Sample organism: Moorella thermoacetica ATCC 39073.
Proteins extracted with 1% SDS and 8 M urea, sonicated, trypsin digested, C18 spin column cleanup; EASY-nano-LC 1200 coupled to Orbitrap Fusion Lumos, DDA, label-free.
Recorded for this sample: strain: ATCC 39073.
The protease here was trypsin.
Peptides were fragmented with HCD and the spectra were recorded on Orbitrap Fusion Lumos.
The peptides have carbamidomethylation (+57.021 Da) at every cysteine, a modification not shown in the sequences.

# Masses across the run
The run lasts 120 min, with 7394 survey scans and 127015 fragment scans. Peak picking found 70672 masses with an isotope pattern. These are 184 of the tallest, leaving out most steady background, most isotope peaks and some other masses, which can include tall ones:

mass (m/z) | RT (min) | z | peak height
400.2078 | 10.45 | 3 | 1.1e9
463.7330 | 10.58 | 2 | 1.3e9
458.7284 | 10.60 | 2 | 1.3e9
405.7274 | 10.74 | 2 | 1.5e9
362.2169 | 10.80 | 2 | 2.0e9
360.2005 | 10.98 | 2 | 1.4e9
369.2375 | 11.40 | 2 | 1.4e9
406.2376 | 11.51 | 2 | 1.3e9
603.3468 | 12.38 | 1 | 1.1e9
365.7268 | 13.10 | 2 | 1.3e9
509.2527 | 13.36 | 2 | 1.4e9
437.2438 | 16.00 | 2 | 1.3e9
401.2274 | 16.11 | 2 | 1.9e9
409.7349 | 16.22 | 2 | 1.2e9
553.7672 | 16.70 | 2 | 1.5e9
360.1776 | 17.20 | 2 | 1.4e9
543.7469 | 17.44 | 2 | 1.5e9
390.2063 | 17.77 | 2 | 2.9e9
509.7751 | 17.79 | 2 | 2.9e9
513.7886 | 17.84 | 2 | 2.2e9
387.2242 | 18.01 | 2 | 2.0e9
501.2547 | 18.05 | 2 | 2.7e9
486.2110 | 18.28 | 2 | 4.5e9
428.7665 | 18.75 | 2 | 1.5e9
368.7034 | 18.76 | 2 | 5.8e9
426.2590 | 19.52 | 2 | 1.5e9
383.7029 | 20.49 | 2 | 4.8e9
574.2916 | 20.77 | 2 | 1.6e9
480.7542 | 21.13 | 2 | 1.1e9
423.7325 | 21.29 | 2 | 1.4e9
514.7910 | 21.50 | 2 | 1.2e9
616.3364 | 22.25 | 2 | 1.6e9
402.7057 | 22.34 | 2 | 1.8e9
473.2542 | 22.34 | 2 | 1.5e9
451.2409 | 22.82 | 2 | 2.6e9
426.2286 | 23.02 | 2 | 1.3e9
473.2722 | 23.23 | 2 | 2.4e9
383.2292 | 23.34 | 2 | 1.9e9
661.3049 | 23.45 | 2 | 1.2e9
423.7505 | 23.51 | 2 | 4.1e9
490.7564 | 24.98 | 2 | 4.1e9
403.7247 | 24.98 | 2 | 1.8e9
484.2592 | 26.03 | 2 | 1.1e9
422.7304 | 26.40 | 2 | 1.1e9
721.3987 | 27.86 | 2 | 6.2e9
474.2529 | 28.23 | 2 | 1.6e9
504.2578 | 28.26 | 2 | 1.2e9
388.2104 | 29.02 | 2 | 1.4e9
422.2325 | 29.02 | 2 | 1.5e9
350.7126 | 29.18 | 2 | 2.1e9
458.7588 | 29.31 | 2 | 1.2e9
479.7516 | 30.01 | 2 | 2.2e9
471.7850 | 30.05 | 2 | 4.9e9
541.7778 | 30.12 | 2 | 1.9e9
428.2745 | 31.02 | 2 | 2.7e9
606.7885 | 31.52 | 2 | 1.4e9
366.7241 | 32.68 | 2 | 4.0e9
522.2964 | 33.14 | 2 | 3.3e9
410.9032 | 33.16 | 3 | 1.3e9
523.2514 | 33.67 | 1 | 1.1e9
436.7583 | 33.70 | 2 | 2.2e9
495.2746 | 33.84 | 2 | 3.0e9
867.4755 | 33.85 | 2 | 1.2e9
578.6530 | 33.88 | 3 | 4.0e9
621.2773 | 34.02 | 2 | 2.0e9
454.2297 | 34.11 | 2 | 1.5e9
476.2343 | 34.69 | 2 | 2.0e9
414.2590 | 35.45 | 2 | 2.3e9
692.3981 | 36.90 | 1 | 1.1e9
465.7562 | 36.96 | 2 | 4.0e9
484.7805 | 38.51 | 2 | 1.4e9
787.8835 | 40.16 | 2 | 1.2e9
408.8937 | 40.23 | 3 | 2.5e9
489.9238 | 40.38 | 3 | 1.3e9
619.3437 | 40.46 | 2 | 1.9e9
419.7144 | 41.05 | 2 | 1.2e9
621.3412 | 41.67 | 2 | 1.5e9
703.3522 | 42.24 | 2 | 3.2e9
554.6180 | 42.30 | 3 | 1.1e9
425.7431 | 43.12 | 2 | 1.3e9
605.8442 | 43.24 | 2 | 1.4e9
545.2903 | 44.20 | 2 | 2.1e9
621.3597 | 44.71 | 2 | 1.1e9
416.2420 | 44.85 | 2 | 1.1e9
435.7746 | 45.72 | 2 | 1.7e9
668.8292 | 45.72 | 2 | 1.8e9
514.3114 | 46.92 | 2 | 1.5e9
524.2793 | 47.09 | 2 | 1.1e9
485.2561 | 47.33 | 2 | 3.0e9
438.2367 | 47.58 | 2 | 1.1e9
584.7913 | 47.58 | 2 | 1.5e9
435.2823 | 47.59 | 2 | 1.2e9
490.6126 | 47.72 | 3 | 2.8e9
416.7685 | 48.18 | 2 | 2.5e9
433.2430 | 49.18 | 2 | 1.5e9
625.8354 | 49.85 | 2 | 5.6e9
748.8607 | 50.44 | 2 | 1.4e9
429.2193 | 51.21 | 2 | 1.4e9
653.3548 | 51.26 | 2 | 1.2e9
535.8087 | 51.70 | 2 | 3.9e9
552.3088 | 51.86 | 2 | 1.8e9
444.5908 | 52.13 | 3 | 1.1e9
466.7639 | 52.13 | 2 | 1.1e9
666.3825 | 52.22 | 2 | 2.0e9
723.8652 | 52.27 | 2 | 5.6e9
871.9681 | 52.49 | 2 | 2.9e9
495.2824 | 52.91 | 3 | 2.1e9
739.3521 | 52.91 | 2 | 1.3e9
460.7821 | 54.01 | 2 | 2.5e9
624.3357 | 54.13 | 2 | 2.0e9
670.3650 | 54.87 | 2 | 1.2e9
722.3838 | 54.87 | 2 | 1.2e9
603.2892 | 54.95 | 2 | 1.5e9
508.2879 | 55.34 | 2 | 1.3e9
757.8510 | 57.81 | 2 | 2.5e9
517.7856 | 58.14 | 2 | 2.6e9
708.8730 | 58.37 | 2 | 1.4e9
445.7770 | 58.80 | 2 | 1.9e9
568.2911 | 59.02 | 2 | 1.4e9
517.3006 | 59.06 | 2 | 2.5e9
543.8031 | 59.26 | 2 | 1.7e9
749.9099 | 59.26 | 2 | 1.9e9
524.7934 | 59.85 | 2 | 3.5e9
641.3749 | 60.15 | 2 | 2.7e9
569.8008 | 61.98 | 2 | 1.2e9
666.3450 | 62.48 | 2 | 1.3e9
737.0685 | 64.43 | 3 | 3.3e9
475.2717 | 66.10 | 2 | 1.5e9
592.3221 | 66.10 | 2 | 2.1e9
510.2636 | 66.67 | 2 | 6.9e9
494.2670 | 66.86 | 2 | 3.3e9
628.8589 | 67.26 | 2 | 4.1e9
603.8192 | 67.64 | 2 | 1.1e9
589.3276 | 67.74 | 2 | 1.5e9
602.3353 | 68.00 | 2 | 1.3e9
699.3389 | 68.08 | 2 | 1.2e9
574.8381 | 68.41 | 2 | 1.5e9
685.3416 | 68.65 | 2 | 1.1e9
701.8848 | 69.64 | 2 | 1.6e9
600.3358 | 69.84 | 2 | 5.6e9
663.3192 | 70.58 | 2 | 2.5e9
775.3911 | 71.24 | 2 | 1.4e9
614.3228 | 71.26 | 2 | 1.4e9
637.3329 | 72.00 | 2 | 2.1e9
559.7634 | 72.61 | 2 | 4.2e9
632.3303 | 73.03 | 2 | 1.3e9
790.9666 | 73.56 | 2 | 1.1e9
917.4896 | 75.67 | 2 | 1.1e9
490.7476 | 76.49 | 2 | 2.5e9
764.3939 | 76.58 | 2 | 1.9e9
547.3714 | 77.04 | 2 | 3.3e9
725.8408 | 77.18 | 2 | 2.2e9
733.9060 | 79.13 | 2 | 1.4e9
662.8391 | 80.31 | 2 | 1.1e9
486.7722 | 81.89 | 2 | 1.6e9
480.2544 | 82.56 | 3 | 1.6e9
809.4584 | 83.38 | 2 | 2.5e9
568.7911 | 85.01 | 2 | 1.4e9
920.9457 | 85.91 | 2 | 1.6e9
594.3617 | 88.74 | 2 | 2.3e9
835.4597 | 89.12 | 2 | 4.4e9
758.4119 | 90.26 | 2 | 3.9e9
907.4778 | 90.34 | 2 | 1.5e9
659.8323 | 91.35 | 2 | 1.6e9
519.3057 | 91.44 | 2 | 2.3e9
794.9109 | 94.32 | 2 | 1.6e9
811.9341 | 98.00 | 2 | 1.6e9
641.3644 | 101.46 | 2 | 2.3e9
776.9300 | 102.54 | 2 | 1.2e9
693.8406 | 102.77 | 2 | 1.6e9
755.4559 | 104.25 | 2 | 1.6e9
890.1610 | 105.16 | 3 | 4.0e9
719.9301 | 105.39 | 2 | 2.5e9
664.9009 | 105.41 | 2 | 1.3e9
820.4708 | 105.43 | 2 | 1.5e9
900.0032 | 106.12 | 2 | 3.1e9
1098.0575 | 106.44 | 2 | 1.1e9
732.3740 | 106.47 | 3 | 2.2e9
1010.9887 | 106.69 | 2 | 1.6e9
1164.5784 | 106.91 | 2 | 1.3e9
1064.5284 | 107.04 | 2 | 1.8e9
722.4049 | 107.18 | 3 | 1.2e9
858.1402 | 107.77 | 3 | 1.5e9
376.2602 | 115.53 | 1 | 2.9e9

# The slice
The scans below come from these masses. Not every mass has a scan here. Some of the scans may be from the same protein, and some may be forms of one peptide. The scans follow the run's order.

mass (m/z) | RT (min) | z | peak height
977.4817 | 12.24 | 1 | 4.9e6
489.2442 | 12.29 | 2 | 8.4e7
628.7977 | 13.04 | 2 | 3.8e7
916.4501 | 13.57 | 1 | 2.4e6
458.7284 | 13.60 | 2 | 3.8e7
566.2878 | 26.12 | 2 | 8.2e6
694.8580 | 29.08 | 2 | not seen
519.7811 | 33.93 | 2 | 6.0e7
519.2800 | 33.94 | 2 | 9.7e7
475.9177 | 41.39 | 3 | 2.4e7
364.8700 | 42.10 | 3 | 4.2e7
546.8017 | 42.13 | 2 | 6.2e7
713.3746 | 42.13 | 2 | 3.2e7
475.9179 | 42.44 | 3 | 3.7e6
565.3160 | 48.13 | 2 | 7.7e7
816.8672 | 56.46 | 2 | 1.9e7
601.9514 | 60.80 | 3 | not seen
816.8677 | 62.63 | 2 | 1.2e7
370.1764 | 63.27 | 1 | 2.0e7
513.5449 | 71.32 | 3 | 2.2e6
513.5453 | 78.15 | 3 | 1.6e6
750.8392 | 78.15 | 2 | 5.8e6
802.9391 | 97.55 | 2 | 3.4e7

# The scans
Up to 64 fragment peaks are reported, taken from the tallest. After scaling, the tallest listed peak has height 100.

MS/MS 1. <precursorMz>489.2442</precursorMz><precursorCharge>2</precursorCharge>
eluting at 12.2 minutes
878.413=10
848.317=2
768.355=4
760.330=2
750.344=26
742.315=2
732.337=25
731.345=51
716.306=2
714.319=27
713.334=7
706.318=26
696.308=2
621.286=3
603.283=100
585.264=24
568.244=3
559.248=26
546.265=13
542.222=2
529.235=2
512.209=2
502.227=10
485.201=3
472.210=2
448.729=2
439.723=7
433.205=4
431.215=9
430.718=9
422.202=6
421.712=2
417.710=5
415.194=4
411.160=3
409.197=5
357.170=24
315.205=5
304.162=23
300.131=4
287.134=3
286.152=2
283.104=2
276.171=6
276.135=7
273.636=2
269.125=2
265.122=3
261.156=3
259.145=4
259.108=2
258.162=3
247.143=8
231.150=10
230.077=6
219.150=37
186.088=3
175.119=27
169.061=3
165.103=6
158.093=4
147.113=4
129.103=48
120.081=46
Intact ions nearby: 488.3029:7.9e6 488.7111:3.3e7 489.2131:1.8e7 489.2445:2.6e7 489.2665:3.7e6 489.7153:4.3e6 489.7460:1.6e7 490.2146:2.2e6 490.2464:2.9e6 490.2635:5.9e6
Fragment annotation:
- y(1)+, 175.119
- y(2)+, 304.162
- y(5)++, 273.636
- y(6)+, 603.283
- y(7)+, 731.345
- y(8)+, 878.413
- b(2)+, 247.143
- b(6)+, 546.265
- y(1)-NH3+, 158.093
- y(2)-H2O+, 286.152
- y(2)-NH3+, 287.134
- y(5)-NH3++, 265.122
- y(7)-H2O+, 713.334
- y(7)-NH3+, 714.319
- y(7)-H2O++, 357.170
- b(4)-NH3+, 415.194
- a(2)+, 219.150
- int QG, 186.088
- int FQ, 276.135
- int QGGG, 300.131
- F immonium, 120.081
Likeliest peptide: VFQGGGQER
Certainty: confident, 99%
Runners-up: none in contention

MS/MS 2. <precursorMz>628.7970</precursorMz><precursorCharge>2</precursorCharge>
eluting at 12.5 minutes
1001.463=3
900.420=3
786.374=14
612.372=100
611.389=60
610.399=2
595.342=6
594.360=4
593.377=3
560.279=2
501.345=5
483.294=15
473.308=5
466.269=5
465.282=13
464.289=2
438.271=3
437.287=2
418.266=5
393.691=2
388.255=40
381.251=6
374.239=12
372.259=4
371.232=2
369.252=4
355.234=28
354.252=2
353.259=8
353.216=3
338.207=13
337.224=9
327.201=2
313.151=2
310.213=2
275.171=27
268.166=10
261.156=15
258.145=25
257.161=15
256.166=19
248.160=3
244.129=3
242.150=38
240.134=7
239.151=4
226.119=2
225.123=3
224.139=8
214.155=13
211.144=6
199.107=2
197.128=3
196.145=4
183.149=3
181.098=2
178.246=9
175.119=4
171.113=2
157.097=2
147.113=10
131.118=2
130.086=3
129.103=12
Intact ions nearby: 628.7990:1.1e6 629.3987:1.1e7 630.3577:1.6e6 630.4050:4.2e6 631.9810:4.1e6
Fragment annotation:
- y(1)+, 175.119
- y(5)+, 560.279
- y(7)+, 786.374
- y(7)++, 393.691
- y(8)+, 900.420
- y(9)+, 1001.463
Likeliest peptide: GTPTNPEGQEAR
Certainty: probable, 90%
Runners-up: none in contention

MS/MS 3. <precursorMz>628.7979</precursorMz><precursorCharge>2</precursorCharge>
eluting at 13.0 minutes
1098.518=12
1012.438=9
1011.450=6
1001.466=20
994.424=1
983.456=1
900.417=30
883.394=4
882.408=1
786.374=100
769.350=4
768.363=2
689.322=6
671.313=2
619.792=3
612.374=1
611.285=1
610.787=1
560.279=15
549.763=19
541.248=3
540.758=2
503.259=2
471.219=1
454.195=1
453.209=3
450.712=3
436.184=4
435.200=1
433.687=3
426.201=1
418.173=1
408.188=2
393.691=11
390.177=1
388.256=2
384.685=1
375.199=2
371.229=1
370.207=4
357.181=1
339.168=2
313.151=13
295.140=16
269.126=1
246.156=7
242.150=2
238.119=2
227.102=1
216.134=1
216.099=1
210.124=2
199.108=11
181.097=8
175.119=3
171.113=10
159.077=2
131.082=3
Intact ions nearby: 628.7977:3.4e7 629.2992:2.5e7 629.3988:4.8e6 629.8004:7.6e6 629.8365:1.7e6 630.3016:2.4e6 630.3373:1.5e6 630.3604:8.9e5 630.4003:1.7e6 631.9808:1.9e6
Same precursor as scan 2 and at about the same time. Recurring here: scan 2's y(1)+, y(5)+, y(7)+, y(7)++, y(8)+ and y(9)+.
Fragment annotation:
- y(1)+, 175.119
- y(2)+, 246.156
- y(3)+, 375.199
- y(4)+, 503.259
- y(5)+, 560.279
- y(6)+, 689.322
- y(7)+, 786.374
- y(7)++, 393.691
- y(8)+, 900.417
- y(8)++, 450.712
- y(9)+, 1001.466
- y(10)+, 1098.518
- y(10)++, 549.763
- b(2)+, 159.077
- b(4)+, 357.181
- b(5)+, 471.219
- y(6)-H2O+, 671.313
- y(7)-H2O+, 768.363
- y(7)-NH3+, 769.350
- y(7)-H2O++, 384.685
- y(8)-NH3+, 883.394
- y(9)-H2O+, 983.456
- y(10)-H2O++, 540.758
- y(10)-NH3++, 541.248
- b(3)-H2O+, 238.119
- b(4)-H2O+, 339.168
- b(5)-H2O+, 453.209
- b(5)-NH3+, 454.195
- a(2)+, 131.082
- p-H2O++, 619.792
- int TP-CO, 171.113
- int TP-H2O, 181.097
- int TP, 199.108
- int TN, 216.099
- int PE, 227.102
- int PTN-H2O, 295.140
- int PTN, 313.151
Likeliest peptide: GTPTNPEGQEAR
Certainty: confident, 99%
Runners-up: none in contention

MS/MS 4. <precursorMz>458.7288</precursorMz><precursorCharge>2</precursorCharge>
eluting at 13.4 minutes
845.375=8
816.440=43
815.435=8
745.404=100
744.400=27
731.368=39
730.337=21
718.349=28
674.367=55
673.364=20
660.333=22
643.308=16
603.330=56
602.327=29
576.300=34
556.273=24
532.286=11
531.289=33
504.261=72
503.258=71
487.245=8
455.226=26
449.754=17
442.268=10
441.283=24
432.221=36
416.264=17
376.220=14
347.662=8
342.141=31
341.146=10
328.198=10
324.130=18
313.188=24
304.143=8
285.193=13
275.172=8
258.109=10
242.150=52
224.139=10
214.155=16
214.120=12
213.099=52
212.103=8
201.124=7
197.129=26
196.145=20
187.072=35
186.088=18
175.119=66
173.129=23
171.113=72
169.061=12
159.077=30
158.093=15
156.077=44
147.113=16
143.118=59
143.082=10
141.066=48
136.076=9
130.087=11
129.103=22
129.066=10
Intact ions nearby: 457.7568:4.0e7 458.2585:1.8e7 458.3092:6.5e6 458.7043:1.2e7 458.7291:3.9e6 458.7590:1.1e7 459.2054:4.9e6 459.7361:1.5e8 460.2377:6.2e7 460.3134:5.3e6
Fragment annotation:
- y(1)+, 175.119
- y(3)+, 416.264
- y(4)+, 531.289
- y(5)+, 660.333
- y(6)+, 731.368
- b(2)+, 186.088
- y(5)-NH3+, 643.308
- b(2)-NH3+, 169.061
- a(2)+, 158.093
Likeliest peptide: ANAEDLQR
Certainty: probable, 90%
Runners-up: none in contention
Probably mixed in: VAAAVAGAER, 2+, precursor 457.76. Ions: b(2)+ 171.113, b(3)+ 242.150, b(4)+ 313.188, y(4)+ 432.221, y(5)+ 503.258, y(6)+ 602.327, y(7)+ 673.364, y(8)+ 744.400, y(9)+ 815.435

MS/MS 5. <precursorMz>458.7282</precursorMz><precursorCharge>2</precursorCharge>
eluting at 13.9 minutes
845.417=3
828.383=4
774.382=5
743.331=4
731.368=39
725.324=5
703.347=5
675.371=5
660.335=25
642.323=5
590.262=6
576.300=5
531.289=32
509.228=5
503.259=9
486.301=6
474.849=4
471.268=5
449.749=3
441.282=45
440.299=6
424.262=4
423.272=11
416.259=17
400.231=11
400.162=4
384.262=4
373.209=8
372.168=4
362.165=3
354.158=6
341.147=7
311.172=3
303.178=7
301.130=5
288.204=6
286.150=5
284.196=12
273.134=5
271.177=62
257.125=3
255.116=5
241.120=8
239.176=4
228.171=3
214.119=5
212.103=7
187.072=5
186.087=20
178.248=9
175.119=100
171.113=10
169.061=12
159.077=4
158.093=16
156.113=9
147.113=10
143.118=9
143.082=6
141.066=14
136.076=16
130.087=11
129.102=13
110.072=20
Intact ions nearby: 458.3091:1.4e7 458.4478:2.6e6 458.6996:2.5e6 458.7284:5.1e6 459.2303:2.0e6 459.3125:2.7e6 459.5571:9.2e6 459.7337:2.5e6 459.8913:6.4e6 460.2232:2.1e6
Same precursor as scan 4 and at about the same time. Recurring here: that scan's b(2)+, y(1)+, y(3)+, y(4)+, y(5)+ and y(6)+.
Fragment annotation:
- y(1)+, 175.119
- y(2)+, 303.178
- y(3)+, 416.259
- y(4)+, 531.289
- y(5)+, 660.335
- y(6)+, 731.368
- y(7)+, 845.417
- b(2)+, 186.087
- b(3)+, 257.125
- y(2)-NH3+, 286.150
- y(5)-H2O+, 642.323
- y(7)-NH3+, 828.383
- b(2)-NH3+, 169.061
- a(2)+, 158.093
Likeliest peptide: ANAEDLQR
Certainty: confident, 99%
Runners-up: none in contention

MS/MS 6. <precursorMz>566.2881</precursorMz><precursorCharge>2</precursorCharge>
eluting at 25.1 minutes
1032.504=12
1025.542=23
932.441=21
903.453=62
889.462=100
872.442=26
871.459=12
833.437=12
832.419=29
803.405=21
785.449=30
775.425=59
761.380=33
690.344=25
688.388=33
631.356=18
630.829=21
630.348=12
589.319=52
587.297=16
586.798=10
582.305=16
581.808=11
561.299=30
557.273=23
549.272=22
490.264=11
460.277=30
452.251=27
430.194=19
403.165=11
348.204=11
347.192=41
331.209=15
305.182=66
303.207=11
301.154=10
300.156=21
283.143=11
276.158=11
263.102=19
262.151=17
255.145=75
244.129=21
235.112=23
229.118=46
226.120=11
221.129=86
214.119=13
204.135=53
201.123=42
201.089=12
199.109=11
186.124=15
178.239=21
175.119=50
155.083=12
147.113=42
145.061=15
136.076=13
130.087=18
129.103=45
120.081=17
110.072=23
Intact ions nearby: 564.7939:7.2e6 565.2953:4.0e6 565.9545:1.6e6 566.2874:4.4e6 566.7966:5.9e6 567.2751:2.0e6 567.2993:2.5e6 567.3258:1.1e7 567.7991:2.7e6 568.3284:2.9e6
Fragment annotation:
- y(1)+, 175.119
- y(4)+, 490.264
- y(5)+, 561.299
- y(6)+, 690.344
- y(7)+, 761.380
- y(8)+, 832.419
- y(9)+, 903.453
- y(10)+, 1032.504
- b(2)+, 229.118
- b(3)+, 300.156
- a(2)+, 201.123
- int AAA, 214.119
Likeliest peptide: VEAAAEASLDR
Certainty: confident, 99%
Runners-up: none in contention
Probably mixed in: SGVNSVEIAEK, 2+, precursor 566.80. Ions: b(2)+ 145.061, y(1)+ 147.113, b(3)+ 244.129, y(2)+ 276.158, y(3)+ 347.192, y(4)+ 460.277, y(5)+ 589.319, y(6)+ 688.388, y(7)+ 775.425, y(8)+ 889.462

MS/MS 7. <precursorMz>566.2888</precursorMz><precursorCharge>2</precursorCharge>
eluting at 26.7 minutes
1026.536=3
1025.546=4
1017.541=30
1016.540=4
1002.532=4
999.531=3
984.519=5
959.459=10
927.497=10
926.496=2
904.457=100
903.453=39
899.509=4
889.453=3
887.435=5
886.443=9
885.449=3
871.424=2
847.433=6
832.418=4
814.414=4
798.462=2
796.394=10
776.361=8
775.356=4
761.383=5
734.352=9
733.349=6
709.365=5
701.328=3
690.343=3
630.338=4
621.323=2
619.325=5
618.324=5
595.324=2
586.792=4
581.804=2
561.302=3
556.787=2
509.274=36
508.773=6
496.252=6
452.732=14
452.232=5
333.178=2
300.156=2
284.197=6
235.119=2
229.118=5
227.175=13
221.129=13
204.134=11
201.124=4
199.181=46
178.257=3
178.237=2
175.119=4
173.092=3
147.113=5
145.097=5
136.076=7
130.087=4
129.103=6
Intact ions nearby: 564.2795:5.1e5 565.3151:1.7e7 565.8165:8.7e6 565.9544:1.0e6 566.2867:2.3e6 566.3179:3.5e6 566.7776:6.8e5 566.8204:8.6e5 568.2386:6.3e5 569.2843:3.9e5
The same precursor as scan 6, but 2 min later. The peaks in common include scan 6's b(2)+, b(3)+, y(1)+, y(5)+, y(6)+, y(7)+, y(8)+ and y(9)+.
Fragment annotation:
- y(1)+, 175.119
- y(5)+, 561.302
- y(6)+, 690.343
- y(7)+, 761.383
- y(8)+, 832.418
- y(9)+, 903.453
- y(9)++, 452.232
- b(2)+, 229.118
- b(3)+, 300.156
- y(8)-H2O+, 814.414
- y(9)-H2O+, 885.449
- a(2)+, 201.124
Likeliest peptide: VEAAAEASLDR
Certainty: confident, 99%
Runners-up: none in contention

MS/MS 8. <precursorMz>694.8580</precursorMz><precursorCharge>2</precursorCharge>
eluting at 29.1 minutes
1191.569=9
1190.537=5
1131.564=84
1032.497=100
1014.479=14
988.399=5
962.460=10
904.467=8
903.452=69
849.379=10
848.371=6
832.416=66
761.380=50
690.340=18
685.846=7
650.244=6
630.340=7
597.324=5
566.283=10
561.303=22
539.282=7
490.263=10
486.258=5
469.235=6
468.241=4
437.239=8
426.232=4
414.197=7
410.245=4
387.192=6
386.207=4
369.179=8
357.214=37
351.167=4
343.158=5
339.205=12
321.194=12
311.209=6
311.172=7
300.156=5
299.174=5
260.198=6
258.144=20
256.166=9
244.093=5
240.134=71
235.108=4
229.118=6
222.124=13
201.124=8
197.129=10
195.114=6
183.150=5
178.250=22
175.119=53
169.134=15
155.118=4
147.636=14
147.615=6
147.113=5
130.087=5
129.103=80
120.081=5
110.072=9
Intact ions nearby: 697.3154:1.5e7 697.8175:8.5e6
Relative to scan 7, this peptide measures about 257.14 Da heavier. Recurring here: that scan's y(1)+, y(5)+, y(6)+, y(7)+, y(8)+ and y(9)+. Shifted by that mass: that scan's b(2)+ to 486.258 (b(4)+ here).
Fragment annotation:
- y(1)+, 175.119
- y(4)+, 490.263
- y(5)+, 561.303
- y(6)+, 690.340
- y(7)+, 761.380
- y(8)+, 832.416
- y(9)+, 903.452
- y(10)+, 1032.497
- y(11)+, 1131.564
- y(11)++, 566.283
- y(12)++, 630.340
- b(2)+, 258.144
- b(3)+, 357.214
- b(4)+, 486.258
- y(3)-NH3+, 386.207
- y(10)-H2O+, 1014.479
- b(2)-H2O+, 240.134
- b(3)-H2O+, 339.205
- b(4)-H2O+, 468.241
- b(4)-NH3+, 469.235
- b(5)-H2O+, 539.282
- p-H2O++, 685.846
- int SL, 201.124
- int VE, 229.118
- int VEA, 300.156
Likeliest peptide: EKVEAAAEASLDR
Certainty: confident, 99%
Runners-up: none in contention

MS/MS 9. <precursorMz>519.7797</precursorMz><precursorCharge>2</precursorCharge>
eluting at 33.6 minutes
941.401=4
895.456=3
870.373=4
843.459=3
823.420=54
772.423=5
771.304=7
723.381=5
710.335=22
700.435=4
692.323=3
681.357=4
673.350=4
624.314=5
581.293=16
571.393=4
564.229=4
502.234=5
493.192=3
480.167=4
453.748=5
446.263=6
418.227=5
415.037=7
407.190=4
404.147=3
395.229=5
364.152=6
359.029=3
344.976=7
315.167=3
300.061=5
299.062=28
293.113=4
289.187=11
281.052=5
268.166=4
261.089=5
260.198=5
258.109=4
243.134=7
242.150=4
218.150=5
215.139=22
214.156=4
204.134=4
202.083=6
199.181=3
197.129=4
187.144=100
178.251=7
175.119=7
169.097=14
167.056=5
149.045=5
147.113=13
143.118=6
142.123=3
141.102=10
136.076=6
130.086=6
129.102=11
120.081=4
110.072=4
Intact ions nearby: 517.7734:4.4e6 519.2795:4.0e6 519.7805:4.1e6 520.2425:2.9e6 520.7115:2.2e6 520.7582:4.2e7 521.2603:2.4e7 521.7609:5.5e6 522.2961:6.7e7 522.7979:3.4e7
Fragment annotation:
- y(1)+, 147.113
- y(2)+, 218.150
- y(3)+, 289.187
- y(4)+, 418.227
- y(5)+, 581.293
- y(6)+, 710.335
- y(7)+, 823.420
- b(2)+, 215.139
- y(1)-H2O+, 129.102
- y(1)-NH3+, 130.086
- y(6)-H2O+, 692.323
- b(2)-H2O+, 197.129
- a(2)+, 187.144
- int IE, 243.134
- int EY, 293.113
- int YEA, 364.152
- int EYEA, 493.192
- Y immonium, 136.076
Likeliest peptide: TIIEYEAAK as its M+1 isotope
Certainty: confident, 99%
Runners-up: none in contention

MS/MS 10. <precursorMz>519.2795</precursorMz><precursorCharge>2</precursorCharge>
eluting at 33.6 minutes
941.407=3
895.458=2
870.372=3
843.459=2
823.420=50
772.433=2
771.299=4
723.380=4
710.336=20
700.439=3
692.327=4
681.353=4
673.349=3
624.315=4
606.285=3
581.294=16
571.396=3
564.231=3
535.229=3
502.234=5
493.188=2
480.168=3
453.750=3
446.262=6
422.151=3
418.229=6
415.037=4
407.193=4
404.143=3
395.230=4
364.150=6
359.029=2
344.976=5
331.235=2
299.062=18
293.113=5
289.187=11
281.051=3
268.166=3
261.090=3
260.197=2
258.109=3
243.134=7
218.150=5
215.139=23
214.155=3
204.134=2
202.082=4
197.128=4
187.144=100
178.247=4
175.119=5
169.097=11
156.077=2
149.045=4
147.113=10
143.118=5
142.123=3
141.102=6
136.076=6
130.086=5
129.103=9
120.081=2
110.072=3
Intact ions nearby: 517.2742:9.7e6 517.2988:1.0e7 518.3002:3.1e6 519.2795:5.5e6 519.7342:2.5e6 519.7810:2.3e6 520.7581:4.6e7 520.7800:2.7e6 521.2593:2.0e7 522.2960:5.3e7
Fragment annotation:
- y(1)+, 147.113
- y(2)+, 218.150
- y(3)+, 289.187
- y(4)+, 418.229
- y(5)+, 581.294
- y(6)+, 710.336
- y(7)+, 823.420
- b(2)+, 215.139
- y(1)-H2O+, 129.103
- y(1)-NH3+, 130.086
- y(6)-H2O+, 692.327
- b(2)-H2O+, 197.128
- a(2)+, 187.144
- int IE, 243.134
- int EY, 293.113
- int YEA, 364.150
- Y immonium, 136.076
Likeliest peptide: TIIEYEAAK
Certainty: confident, 99%
Runners-up: none in contention

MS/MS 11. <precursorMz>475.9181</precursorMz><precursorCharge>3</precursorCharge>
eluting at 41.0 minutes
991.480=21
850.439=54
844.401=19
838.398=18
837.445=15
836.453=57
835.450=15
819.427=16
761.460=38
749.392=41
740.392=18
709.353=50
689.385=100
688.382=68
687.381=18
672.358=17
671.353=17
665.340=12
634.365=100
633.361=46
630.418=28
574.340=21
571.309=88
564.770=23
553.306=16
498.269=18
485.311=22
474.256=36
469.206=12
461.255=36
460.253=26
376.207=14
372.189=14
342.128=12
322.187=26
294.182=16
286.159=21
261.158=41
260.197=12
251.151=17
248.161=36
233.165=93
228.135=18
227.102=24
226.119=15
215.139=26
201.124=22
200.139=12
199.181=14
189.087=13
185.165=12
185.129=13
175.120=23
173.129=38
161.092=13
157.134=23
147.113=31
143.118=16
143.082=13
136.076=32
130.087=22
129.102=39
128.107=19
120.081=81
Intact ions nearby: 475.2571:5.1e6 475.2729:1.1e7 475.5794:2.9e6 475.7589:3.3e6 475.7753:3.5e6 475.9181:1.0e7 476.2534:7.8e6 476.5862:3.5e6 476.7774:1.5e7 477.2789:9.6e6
Fragment annotation:
- y(1)+, 147.113
- y(2)+, 248.161
- y(4)+, 474.256
- y(5)+, 571.309
- y(5)++, 286.159
- y(8)+, 844.401
- y(9)+, 991.480
- y(10)++, 564.770
- b(2)+, 185.129
- y(1)-H2O+, 129.102
- y(1)-NH3+, 130.087
- a(2)+, 157.134
- int AIH, 322.187
- F immonium, 120.081
Likeliest peptide: LAIHFGSEPPETK
Certainty: confident, 99%
Runners-up: none in contention

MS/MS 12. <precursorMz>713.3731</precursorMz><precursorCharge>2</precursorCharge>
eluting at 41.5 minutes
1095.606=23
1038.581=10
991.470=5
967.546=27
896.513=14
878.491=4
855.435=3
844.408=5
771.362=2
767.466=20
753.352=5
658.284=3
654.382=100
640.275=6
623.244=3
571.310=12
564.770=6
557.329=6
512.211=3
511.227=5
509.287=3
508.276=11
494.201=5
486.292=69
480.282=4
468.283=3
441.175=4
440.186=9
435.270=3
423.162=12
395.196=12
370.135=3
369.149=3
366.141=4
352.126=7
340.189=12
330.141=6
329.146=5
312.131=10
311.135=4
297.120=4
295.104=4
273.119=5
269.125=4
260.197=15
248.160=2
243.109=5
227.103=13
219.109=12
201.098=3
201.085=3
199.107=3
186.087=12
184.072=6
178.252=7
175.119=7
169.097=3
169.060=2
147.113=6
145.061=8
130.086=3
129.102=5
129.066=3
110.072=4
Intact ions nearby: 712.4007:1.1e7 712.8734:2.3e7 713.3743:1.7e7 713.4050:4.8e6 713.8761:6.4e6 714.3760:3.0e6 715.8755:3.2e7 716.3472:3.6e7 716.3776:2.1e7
Fragment annotation:
- y(1)+, 147.113
- y(2)+, 260.197
- y(4)+, 486.292
- y(5)+, 557.329
- y(6)+, 654.382
- y(7)+, 767.466
- y(8)+, 896.513
- y(9)+, 967.546
- y(10)+, 1038.581
- y(11)+, 1095.606
- b(2)+, 145.061
- b(4)+, 330.141
- b(8)+, 658.284
- b(9)+, 771.362
- y(1)-H2O+, 129.102
- y(1)-NH3+, 130.086
- y(4)-H2O+, 468.283
- y(8)-H2O+, 878.491
- b(3)-H2O+, 184.072
- b(4)-H2O+, 312.131
- b(5)-H2O+, 369.149
- b(5)-NH3+, 370.135
- b(6)-H2O+, 440.186
- b(6)-NH3+, 441.175
- b(7)-H2O+, 511.227
- b(7)-NH3+, 512.211
- b(8)-H2O+, 640.275
- b(9)-H2O+, 753.352
- int GA, 129.066
- int PA, 169.097
- int GQ, 186.087
- int PE-CO, 199.107
- int PE, 227.103
- int GQG, 243.109
- int SGQ, 273.119
- int GAAE, 329.146
- int EIP, 340.189
- int PAPE, 395.196
- int PAPEI, 508.276
Likeliest peptide: GSGQGAAEIPAPEIK as its M+1 isotope
Certainty: probable, 90%
Runners-up: none in contention

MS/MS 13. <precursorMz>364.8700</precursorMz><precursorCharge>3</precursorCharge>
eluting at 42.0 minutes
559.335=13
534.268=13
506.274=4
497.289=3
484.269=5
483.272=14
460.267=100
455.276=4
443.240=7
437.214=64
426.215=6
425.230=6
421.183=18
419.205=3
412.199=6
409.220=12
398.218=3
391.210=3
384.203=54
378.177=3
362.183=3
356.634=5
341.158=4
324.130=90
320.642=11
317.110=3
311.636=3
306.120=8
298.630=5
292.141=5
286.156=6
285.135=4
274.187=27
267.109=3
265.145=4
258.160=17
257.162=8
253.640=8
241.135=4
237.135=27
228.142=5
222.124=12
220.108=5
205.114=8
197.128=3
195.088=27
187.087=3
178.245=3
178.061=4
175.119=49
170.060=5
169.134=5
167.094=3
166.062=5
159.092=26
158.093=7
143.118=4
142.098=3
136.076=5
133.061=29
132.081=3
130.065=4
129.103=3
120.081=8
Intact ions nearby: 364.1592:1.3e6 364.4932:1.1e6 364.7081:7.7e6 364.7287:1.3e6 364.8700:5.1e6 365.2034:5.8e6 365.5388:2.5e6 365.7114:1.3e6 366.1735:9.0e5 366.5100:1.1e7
Fragment annotation:
- y(1)+, 175.119
- y(2)+, 274.187
- y(3)+, 460.267
- y(4)+, 559.335
- b(2)+, 195.088
- b(3)+, 324.130
- b(4)+, 437.214
- b(5)+, 534.268
- y(1)-NH3+, 158.093
- y(2)-NH3+, 257.162
- y(3)-NH3+, 443.240
- y(3)-NH3++, 222.124
- b(3)-H2O+, 306.120
- b(4)-H2O+, 419.205
- a(2)+, 167.094
- a(4)+, 409.220
- a(5)+, 506.274
- int PV-CO, 169.134
- int PV, 197.128
- int VW-CO, 258.160
- int HE, 267.109
- int VW, 286.156
- W immonium, 159.092
Likeliest peptide: GHEIPVWVR
Certainty: confident, 99%
Runners-up: none in contention

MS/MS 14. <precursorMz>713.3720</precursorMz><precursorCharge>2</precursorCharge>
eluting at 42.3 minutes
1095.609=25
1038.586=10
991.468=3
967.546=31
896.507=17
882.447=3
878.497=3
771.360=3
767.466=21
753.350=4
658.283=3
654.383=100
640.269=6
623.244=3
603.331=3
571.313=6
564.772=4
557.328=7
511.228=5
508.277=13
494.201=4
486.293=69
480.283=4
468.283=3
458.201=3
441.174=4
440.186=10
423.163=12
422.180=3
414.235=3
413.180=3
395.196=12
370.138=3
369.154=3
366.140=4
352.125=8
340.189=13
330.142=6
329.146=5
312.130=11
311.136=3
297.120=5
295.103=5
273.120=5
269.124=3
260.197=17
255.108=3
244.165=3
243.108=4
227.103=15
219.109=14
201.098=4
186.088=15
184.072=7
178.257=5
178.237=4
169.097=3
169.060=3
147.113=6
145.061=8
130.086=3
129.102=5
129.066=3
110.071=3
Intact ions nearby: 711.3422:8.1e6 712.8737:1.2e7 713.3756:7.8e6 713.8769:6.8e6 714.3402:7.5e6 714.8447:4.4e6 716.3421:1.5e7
Fragment annotation:
- y(1)+, 147.113
- y(2)+, 260.197
- y(4)+, 486.293
- y(5)+, 557.328
- y(6)+, 654.383
- y(7)+, 767.466
- y(8)+, 896.507
- y(9)+, 967.546
- y(10)+, 1038.586
- y(11)+, 1095.609
- b(2)+, 145.061
- b(4)+, 330.142
- b(6)+, 458.201
- b(8)+, 658.283
- b(9)+, 771.360
- y(1)-H2O+, 129.102
- y(1)-NH3+, 130.086
- y(4)-H2O+, 468.283
- y(8)-H2O+, 878.497
- y(12)-H2O++, 603.331
- b(3)-H2O+, 184.072
- b(4)-H2O+, 312.130
- b(5)-H2O+, 369.154
- b(5)-NH3+, 370.138
- b(6)-H2O+, 440.186
- b(6)-NH3+, 441.174
- b(7)-H2O+, 511.228
- b(8)-H2O+, 640.269
- b(9)-H2O+, 753.350
- int GA, 129.066
- int PA, 169.097
- int GQ, 186.088
- int PE, 227.103
- int GQG, 243.108
- int SGQ-H2O, 255.108
- int SGQ, 273.120
- int GAAE, 329.146
- int EIP, 340.189
- int PAPE, 395.196
- int PAPEI, 508.277
Likeliest peptide: GSGQGAAEIPAPEIK as its M+1 isotope
Certainty: probable, 90%
Runners-up: none in contention

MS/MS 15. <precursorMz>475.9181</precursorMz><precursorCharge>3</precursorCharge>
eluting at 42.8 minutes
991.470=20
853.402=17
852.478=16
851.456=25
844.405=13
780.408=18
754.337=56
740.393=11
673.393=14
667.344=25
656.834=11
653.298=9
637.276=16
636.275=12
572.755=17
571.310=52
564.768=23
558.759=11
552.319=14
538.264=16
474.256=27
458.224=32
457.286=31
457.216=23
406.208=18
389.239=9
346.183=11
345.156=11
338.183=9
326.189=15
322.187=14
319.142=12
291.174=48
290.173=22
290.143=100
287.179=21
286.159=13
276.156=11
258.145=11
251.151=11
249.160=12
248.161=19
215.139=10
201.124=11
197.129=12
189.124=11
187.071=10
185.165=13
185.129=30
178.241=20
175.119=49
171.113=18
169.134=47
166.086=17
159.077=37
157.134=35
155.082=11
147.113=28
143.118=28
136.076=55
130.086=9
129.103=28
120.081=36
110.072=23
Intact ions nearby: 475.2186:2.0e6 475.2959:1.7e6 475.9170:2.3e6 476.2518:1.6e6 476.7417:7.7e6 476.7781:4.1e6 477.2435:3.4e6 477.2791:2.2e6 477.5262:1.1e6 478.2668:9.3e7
Same precursor as scan 11, but 2 min later. Shared peaks include that scan's y(1)+, y(2)+, y(4)+, y(5)+, y(5)++, y(8)+, y(9)+ and y(10)++.
Fragment annotation:
- y(1)+, 147.113
- y(2)+, 248.161
- y(4)+, 474.256
- y(5)+, 571.310
- y(5)++, 286.159
- y(8)+, 844.405
- y(9)+, 991.470
- y(10)++, 564.768
- y(12)++, 656.834
- b(2)+, 185.129
- y(1)-H2O+, 129.103
- y(1)-NH3+, 130.086
- a(2)+, 157.134
- int AIH, 322.187
- H immonium, 110.072
- F immonium, 120.081
Likeliest peptide: LAIHFGSEPPETK
Certainty: confident, 99%
Runners-up: none in contention

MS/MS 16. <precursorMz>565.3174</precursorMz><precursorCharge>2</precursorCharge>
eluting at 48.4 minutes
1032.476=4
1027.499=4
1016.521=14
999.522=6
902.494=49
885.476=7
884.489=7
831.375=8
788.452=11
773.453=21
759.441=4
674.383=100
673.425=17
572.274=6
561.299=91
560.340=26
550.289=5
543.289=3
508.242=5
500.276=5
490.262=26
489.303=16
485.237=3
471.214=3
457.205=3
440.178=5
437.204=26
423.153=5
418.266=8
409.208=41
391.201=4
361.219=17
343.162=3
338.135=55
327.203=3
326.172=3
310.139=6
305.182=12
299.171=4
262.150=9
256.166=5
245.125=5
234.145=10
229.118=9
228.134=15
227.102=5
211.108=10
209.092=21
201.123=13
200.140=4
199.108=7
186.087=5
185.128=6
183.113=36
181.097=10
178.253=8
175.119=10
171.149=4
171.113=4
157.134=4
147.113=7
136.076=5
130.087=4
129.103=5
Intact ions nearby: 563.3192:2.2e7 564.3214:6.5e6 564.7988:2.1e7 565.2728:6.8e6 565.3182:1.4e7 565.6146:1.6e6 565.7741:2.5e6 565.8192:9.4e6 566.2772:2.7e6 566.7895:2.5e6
Fragment annotation:
- y(1)+, 147.113
- y(2)+, 234.145
- y(3)+, 305.182
- y(4)+, 418.266
- y(5)+, 489.303
- y(6)+, 560.340
- y(7)+, 673.425
- y(8)+, 788.452
- y(9)+, 902.494
- b(2)+, 228.134
- b(4)+, 457.205
- y(1)-H2O+, 129.103
- y(1)-NH3+, 130.087
- y(9)-H2O+, 884.489
- y(9)-NH3+, 885.476
- b(2)-NH3+, 211.108
- b(4)-NH3+, 440.178
- a(2)+, 200.140
- int LAA, 256.166
- int AALA, 327.203
- int NDL, 343.162
Likeliest peptide: LNNDLAALASK
Certainty: confident, 99%
Runners-up: none in contention
Probably mixed in: EPEVLAEVSR, 2+, precursor 564.80. Ions: y(1)+ 175.119, b(2)+ 227.102, y(2)+ 262.150, y(3)+ 361.219, y(4)+ 490.262, y(5)+ 561.299, y(6)+ 674.383, y(7)+ 773.453

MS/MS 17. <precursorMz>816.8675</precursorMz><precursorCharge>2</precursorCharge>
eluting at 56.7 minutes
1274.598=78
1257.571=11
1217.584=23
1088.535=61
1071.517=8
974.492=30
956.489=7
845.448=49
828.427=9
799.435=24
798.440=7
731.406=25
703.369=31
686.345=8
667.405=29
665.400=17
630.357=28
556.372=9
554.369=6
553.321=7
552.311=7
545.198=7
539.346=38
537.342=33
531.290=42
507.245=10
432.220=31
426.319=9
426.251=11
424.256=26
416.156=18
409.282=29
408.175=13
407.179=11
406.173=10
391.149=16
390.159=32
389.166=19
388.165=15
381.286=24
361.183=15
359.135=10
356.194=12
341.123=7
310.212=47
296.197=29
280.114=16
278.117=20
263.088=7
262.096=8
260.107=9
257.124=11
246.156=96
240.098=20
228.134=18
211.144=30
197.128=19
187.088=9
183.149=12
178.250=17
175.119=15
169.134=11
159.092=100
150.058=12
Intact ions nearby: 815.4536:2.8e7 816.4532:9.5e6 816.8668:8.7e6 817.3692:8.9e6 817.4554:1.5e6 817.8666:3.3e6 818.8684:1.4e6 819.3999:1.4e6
Fragment annotation:
- y(1)+, 175.119
- y(2)+, 246.156
- y(3)+, 361.183
- y(4)+, 432.220
- y(5)+, 531.290
- y(6)+, 630.357
- y(7)+, 731.406
- y(8)+, 845.448
- y(9)+, 974.492
- y(10)+, 1088.535
- y(11)+, 1217.584
- y(12)+, 1274.598
- b(3)+, 359.135
- b(4)+, 416.156
- b(5)+, 545.198
- y(8)-NH3+, 828.427
- y(9)-H2O+, 956.489
- y(10)-NH3+, 1071.517
- y(12)-NH3+, 1257.571
- b(3)-H2O+, 341.123
- a(4)+, 388.165
- W immonium, 159.092
Likeliest peptide: DGWGENENTVVADAR
Certainty: confident, 99%
Runners-up: none in contention

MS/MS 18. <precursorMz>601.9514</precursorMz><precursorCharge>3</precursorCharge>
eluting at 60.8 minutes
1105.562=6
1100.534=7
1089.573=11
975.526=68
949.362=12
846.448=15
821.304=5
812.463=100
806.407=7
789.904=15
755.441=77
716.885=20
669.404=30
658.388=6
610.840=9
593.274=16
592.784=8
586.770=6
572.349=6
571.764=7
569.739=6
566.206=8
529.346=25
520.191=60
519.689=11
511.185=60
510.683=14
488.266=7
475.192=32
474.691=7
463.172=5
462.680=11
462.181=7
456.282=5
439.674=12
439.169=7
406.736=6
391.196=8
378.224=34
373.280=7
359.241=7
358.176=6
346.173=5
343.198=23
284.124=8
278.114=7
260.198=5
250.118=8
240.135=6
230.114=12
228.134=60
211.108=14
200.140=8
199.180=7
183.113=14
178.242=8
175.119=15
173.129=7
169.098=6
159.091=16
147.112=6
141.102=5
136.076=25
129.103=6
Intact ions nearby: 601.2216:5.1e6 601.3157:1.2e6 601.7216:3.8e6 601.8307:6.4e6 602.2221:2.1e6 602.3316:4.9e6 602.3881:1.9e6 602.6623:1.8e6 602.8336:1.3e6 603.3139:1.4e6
Fragment annotation:
- y(1)+, 175.119
- y(5)+, 572.349
- y(6)+, 669.404
- b(7)+, 821.304
- b(8)+, 949.362
- W immonium, 159.091
Likeliest peptide: FRDGDDDQWPAVINR
Certainty: probable, 85%
Runners-up: none in contention

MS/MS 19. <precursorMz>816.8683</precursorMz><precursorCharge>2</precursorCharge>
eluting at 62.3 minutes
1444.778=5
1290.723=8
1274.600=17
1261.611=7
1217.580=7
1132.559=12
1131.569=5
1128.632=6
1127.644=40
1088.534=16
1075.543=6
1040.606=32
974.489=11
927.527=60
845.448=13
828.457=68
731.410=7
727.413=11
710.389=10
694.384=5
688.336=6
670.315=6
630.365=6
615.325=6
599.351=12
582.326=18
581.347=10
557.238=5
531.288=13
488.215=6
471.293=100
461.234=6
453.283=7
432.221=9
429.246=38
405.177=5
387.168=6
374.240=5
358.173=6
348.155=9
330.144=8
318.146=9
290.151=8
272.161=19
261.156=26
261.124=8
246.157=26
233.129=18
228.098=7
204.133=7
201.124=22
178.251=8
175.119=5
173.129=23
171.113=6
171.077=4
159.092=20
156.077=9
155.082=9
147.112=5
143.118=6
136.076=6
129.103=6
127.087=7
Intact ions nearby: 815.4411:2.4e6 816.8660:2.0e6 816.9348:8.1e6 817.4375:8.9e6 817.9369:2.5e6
Same precursor as scan 17, but 6 min later. The peaks in common include scan 17's y(5)+, y(6)+, y(7)+, y(8)+, y(9)+, y(10)+, y(11)+ and y(12)+.
Fragment annotation:
- y(1)+, 175.119
- y(2)+, 246.157
- y(4)+, 432.221
- y(5)+, 531.288
- y(6)+, 630.365
- y(7)+, 731.410
- y(8)+, 845.448
- y(9)+, 974.489
- y(10)+, 1088.534
- y(11)+, 1217.580
- y(12)+, 1274.600
- W immonium, 159.092
Likeliest peptide: DGWGENENTVVADAR
Certainty: confident, 99%
Runners-up: none in contention
Probably mixed in: STGPYSLVTQQPLGGK, 2+, precursor 816.93. Ions: y(1)+ 147.112, y(2)+ 204.133, y(3)+ 261.156, y(4)+ 374.240, y(5)+ 471.293, y(6)+ 599.351, y(7)+ 727.413, y(8)+ 828.457, y(9)+ 927.527, y(10)+ 1040.606, y(11)+ 1127.644, y(14)+ 1444.778

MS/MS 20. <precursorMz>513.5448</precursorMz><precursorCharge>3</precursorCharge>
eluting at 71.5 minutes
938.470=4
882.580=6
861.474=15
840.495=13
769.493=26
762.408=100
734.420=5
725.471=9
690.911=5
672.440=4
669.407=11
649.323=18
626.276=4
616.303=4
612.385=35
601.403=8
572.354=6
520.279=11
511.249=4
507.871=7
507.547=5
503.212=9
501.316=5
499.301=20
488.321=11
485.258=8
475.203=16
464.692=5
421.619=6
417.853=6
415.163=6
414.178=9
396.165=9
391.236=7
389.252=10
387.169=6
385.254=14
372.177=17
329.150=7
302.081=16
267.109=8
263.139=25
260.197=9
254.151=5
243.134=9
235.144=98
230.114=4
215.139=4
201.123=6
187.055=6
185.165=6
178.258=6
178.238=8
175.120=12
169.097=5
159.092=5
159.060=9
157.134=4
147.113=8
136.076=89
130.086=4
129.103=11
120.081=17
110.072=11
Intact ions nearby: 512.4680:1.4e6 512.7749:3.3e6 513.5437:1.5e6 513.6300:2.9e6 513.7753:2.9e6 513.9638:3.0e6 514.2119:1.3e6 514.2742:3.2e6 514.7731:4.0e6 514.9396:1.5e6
Fragment annotation:
- y(1)+, 175.120
- y(4)+, 501.316
- y(5)+, 572.354
- y(6)+, 669.407
- y(10)++, 626.276
- y(10)+++, 417.853
- y(12)+++, 475.203
- p-H2O+++, 507.547
- p-NH3+++, 507.871
- W immonium, 159.092
Likeliest peptide: DGDDDQWPAVINR with a calcium ion in place of two protons (+37.947 Da); the site is not settled
Certainty: possible, 40%
Runners-up: none in contention

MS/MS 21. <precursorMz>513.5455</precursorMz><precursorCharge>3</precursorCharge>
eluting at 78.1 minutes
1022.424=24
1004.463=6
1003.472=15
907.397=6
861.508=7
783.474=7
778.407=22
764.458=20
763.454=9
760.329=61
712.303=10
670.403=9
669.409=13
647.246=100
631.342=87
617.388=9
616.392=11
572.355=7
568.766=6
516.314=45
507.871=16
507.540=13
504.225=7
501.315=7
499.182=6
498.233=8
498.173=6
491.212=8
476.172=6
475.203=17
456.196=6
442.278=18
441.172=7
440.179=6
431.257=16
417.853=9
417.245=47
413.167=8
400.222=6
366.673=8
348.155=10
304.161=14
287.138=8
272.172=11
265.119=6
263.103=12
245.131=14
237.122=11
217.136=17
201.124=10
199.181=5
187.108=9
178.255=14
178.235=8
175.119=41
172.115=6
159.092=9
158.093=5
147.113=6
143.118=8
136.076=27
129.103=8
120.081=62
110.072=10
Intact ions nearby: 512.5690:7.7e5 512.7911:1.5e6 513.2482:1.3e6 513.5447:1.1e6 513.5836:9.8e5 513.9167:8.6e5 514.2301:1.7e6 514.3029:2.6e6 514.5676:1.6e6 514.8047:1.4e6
Fragment annotation:
- y(1)+, 175.119
- y(4)+, 501.315
- y(5)+, 572.355
- y(6)+, 669.409
- y(9)++, 568.766
- y(10)+++, 417.853
- y(11)+++, 456.196
- y(12)++, 712.303
- y(12)+++, 475.203
- y(1)-NH3+, 158.093
- p-H2O+++, 507.540
- p-NH3+++, 507.871
- W immonium, 159.092
Likeliest peptide: DGDDDQWPAVINR and a calcium ion in place of two protons (+37.947 Da), position not fixed by the fragments
Certainty: possible, 40%
Runners-up: none in contention

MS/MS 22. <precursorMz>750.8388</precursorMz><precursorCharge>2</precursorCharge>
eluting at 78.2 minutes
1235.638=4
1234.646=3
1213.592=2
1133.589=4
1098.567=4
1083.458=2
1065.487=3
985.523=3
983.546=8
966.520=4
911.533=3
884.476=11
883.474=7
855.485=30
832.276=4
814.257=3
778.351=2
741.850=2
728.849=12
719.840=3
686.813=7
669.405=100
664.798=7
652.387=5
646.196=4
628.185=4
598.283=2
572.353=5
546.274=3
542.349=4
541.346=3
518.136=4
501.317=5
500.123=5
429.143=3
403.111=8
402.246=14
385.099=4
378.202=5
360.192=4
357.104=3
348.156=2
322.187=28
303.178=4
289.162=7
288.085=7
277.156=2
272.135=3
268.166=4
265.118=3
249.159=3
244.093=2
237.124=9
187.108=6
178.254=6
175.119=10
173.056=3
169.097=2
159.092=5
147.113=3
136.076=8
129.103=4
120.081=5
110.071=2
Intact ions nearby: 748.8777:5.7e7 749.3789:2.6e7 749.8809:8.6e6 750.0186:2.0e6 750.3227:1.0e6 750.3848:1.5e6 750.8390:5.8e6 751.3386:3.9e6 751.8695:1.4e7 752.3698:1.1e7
Compared with scan 18, this peptide measures about 303.17 Da lighter. The peaks in common include that scan's y(1)+, y(5)+ and y(6)+. Shifted by that mass: that scan's b(7)+ to 518.136 (b(5)+ here), b(8)+ to 646.196 (b(6)+ here).
Fragment annotation:
- y(1)+, 175.119
- y(2)+, 289.162
- y(3)+, 402.246
- y(4)+, 501.317
- y(5)+, 572.353
- y(6)+, 669.405
- y(7)+, 855.485
- y(8)+, 983.546
- y(9)+, 1098.567
- y(10)+, 1213.592
- b(2)+, 173.056
- b(3)+, 288.085
- b(4)+, 403.111
- b(5)+, 518.136
- b(6)+, 646.196
- b(7)+, 832.276
- y(2)-NH3+, 272.135
- y(6)-NH3+, 652.387
- y(8)-NH3+, 966.520
- b(4)-H2O+, 385.099
- b(5)-H2O+, 500.123
- b(6)-H2O+, 628.185
- b(7)-H2O+, 814.257
- int PA, 169.097
- int DQ, 244.093
- int PAV, 268.166
- W immonium, 159.092
Likeliest peptide: DGDDDQWPAVINR
Certainty: confident, 99%
Runners-up: none in contention

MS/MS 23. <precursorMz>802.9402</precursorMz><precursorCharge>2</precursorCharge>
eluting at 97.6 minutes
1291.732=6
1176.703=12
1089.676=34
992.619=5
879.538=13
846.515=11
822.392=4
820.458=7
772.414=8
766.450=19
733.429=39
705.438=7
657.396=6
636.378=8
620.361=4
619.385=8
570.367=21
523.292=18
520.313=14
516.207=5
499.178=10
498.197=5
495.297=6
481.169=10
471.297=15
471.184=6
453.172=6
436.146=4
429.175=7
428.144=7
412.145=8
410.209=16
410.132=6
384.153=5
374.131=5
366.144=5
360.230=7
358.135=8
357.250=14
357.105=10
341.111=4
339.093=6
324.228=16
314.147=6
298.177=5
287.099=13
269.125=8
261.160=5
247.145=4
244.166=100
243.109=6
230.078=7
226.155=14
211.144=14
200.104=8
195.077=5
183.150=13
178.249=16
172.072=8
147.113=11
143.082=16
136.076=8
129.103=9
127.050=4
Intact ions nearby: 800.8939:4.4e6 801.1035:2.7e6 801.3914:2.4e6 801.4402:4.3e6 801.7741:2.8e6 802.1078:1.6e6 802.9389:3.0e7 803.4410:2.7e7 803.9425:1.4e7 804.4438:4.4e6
Fragment annotation:
- y(1)+, 147.113
- y(2)+, 244.166
- y(3)+, 357.250
- y(4)+, 520.313
- y(5)+, 619.385
- y(6)+, 766.450
- y(7)+, 879.538
- y(8)+, 992.619
- y(9)+, 1089.676
- y(10)+, 1176.703
- y(11)+, 1291.732
- b(2)+, 143.082
- b(3)+, 200.104
- b(4)+, 314.147
- b(5)+, 429.175
- b(6)+, 516.207
- y(1)-H2O+, 129.103
- y(2)-H2O+, 226.155
- b(5)-NH3+, 412.145
- b(6)-H2O+, 498.197
- b(6)-NH3+, 499.178
- int GN, 172.072
- int PI-CO, 183.150
- int PI, 211.144
- int ND, 230.078
- int AGN, 243.109
- int FV, 247.145
- int IF, 261.160
- int GND, 287.099
- int SPI, 298.177
- int PII, 324.228
- int AGND, 358.135
- int IFV, 360.230
- int GNDS, 374.131
- int FVY, 410.209
- int PIIF, 471.297
- int IFVY, 523.292
- int PIIFV, 570.367
- int PIIFVY, 733.429
- Y immonium, 136.076
Likeliest peptide: AAGNDSPIIFVYIPK
Certainty: confident, 99%
Runners-up: none in contention

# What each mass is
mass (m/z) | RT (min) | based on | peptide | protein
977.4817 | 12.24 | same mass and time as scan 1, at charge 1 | VFQGGGQER | BREX system P-loop protein BrxC (Q2RGB0)
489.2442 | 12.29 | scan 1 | VFQGGGQER | BREX system P-loop protein BrxC (Q2RGB0)
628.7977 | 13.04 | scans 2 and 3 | GTPTNPEGQEAR | BREX system P-loop protein BrxC (Q2RGB0)
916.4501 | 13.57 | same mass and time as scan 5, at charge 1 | ANAEDLQR | BREX system P-loop protein BrxC (Q2RGB0)
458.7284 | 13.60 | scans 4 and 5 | ANAEDLQR | BREX system P-loop protein BrxC (Q2RGB0)
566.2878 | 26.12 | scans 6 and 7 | VEAAAEASLDR | BREX system P-loop protein BrxC (Q2RGB0)
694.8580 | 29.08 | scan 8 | EKVEAAAEASLDR | BREX system P-loop protein BrxC (Q2RGB0)
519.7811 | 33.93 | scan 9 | TIIEYEAAK as its M+1 isotope | BREX system P-loop protein BrxC (Q2RGB0)
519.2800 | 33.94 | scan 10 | TIIEYEAAK | BREX system P-loop protein BrxC (Q2RGB0)
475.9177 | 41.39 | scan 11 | LAIHFGSEPPETK | BREX system P-loop protein BrxC (Q2RGB0)
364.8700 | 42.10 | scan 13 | GHEIPVWVR | BREX system P-loop protein BrxC (Q2RGB0)
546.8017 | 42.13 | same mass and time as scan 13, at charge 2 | GHEIPVWVR | BREX system P-loop protein BrxC (Q2RGB0)
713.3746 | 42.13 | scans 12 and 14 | GSGQGAAEIPAPEIK as its M+1 isotope | Acetyl-CoA carboxylase, biotin carboxyl carrier protein (Q2RIA5)
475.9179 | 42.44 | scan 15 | LAIHFGSEPPETK | BREX system P-loop protein BrxC (Q2RGB0)
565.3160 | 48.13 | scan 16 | LNNDLAALASK | BREX system P-loop protein BrxC (Q2RGB0)
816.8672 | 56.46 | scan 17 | DGWGENENTVVADAR | BREX system P-loop protein BrxC (Q2RGB0)
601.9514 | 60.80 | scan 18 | FRDGDDDQWPAVINR | BREX system P-loop protein BrxC (Q2RGB0)
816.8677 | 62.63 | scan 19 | DGWGENENTVVADAR | BREX system P-loop protein BrxC (Q2RGB0)
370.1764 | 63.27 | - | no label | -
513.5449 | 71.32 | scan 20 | DGDDDQWPAVINR, carrying a calcium ion in place of two protons (+37.947 Da) at an undetermined site (only a guess) | BREX system P-loop protein BrxC (Q2RGB0), if the peptide is right
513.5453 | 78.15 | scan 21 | DGDDDQWPAVINR with a calcium ion in place of two protons (+37.947 Da); the site is not settled (only a guess) | BREX system P-loop protein BrxC (Q2RGB0), if the peptide is right
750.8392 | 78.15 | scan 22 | DGDDDQWPAVINR | BREX system P-loop protein BrxC (Q2RGB0)
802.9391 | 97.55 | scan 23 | AAGNDSPIIFVYIPK | BREX system P-loop protein BrxC (Q2RGB0)

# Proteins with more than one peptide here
- Scans 1, 2, 3, 4, 5, 6, 7, 8, 9, 10, 11, 13, 15, 16, 17, 18, 19, 22 and 23: 13 peptides of BREX system P-loop protein BrxC (Moth_2242, Q2RGB0). These scans cover residues 564-574, 603-671, 678-689, 716-724, 731-743 and 748-762 of its 1148 residues. Scans 20 and 21 may belong here too.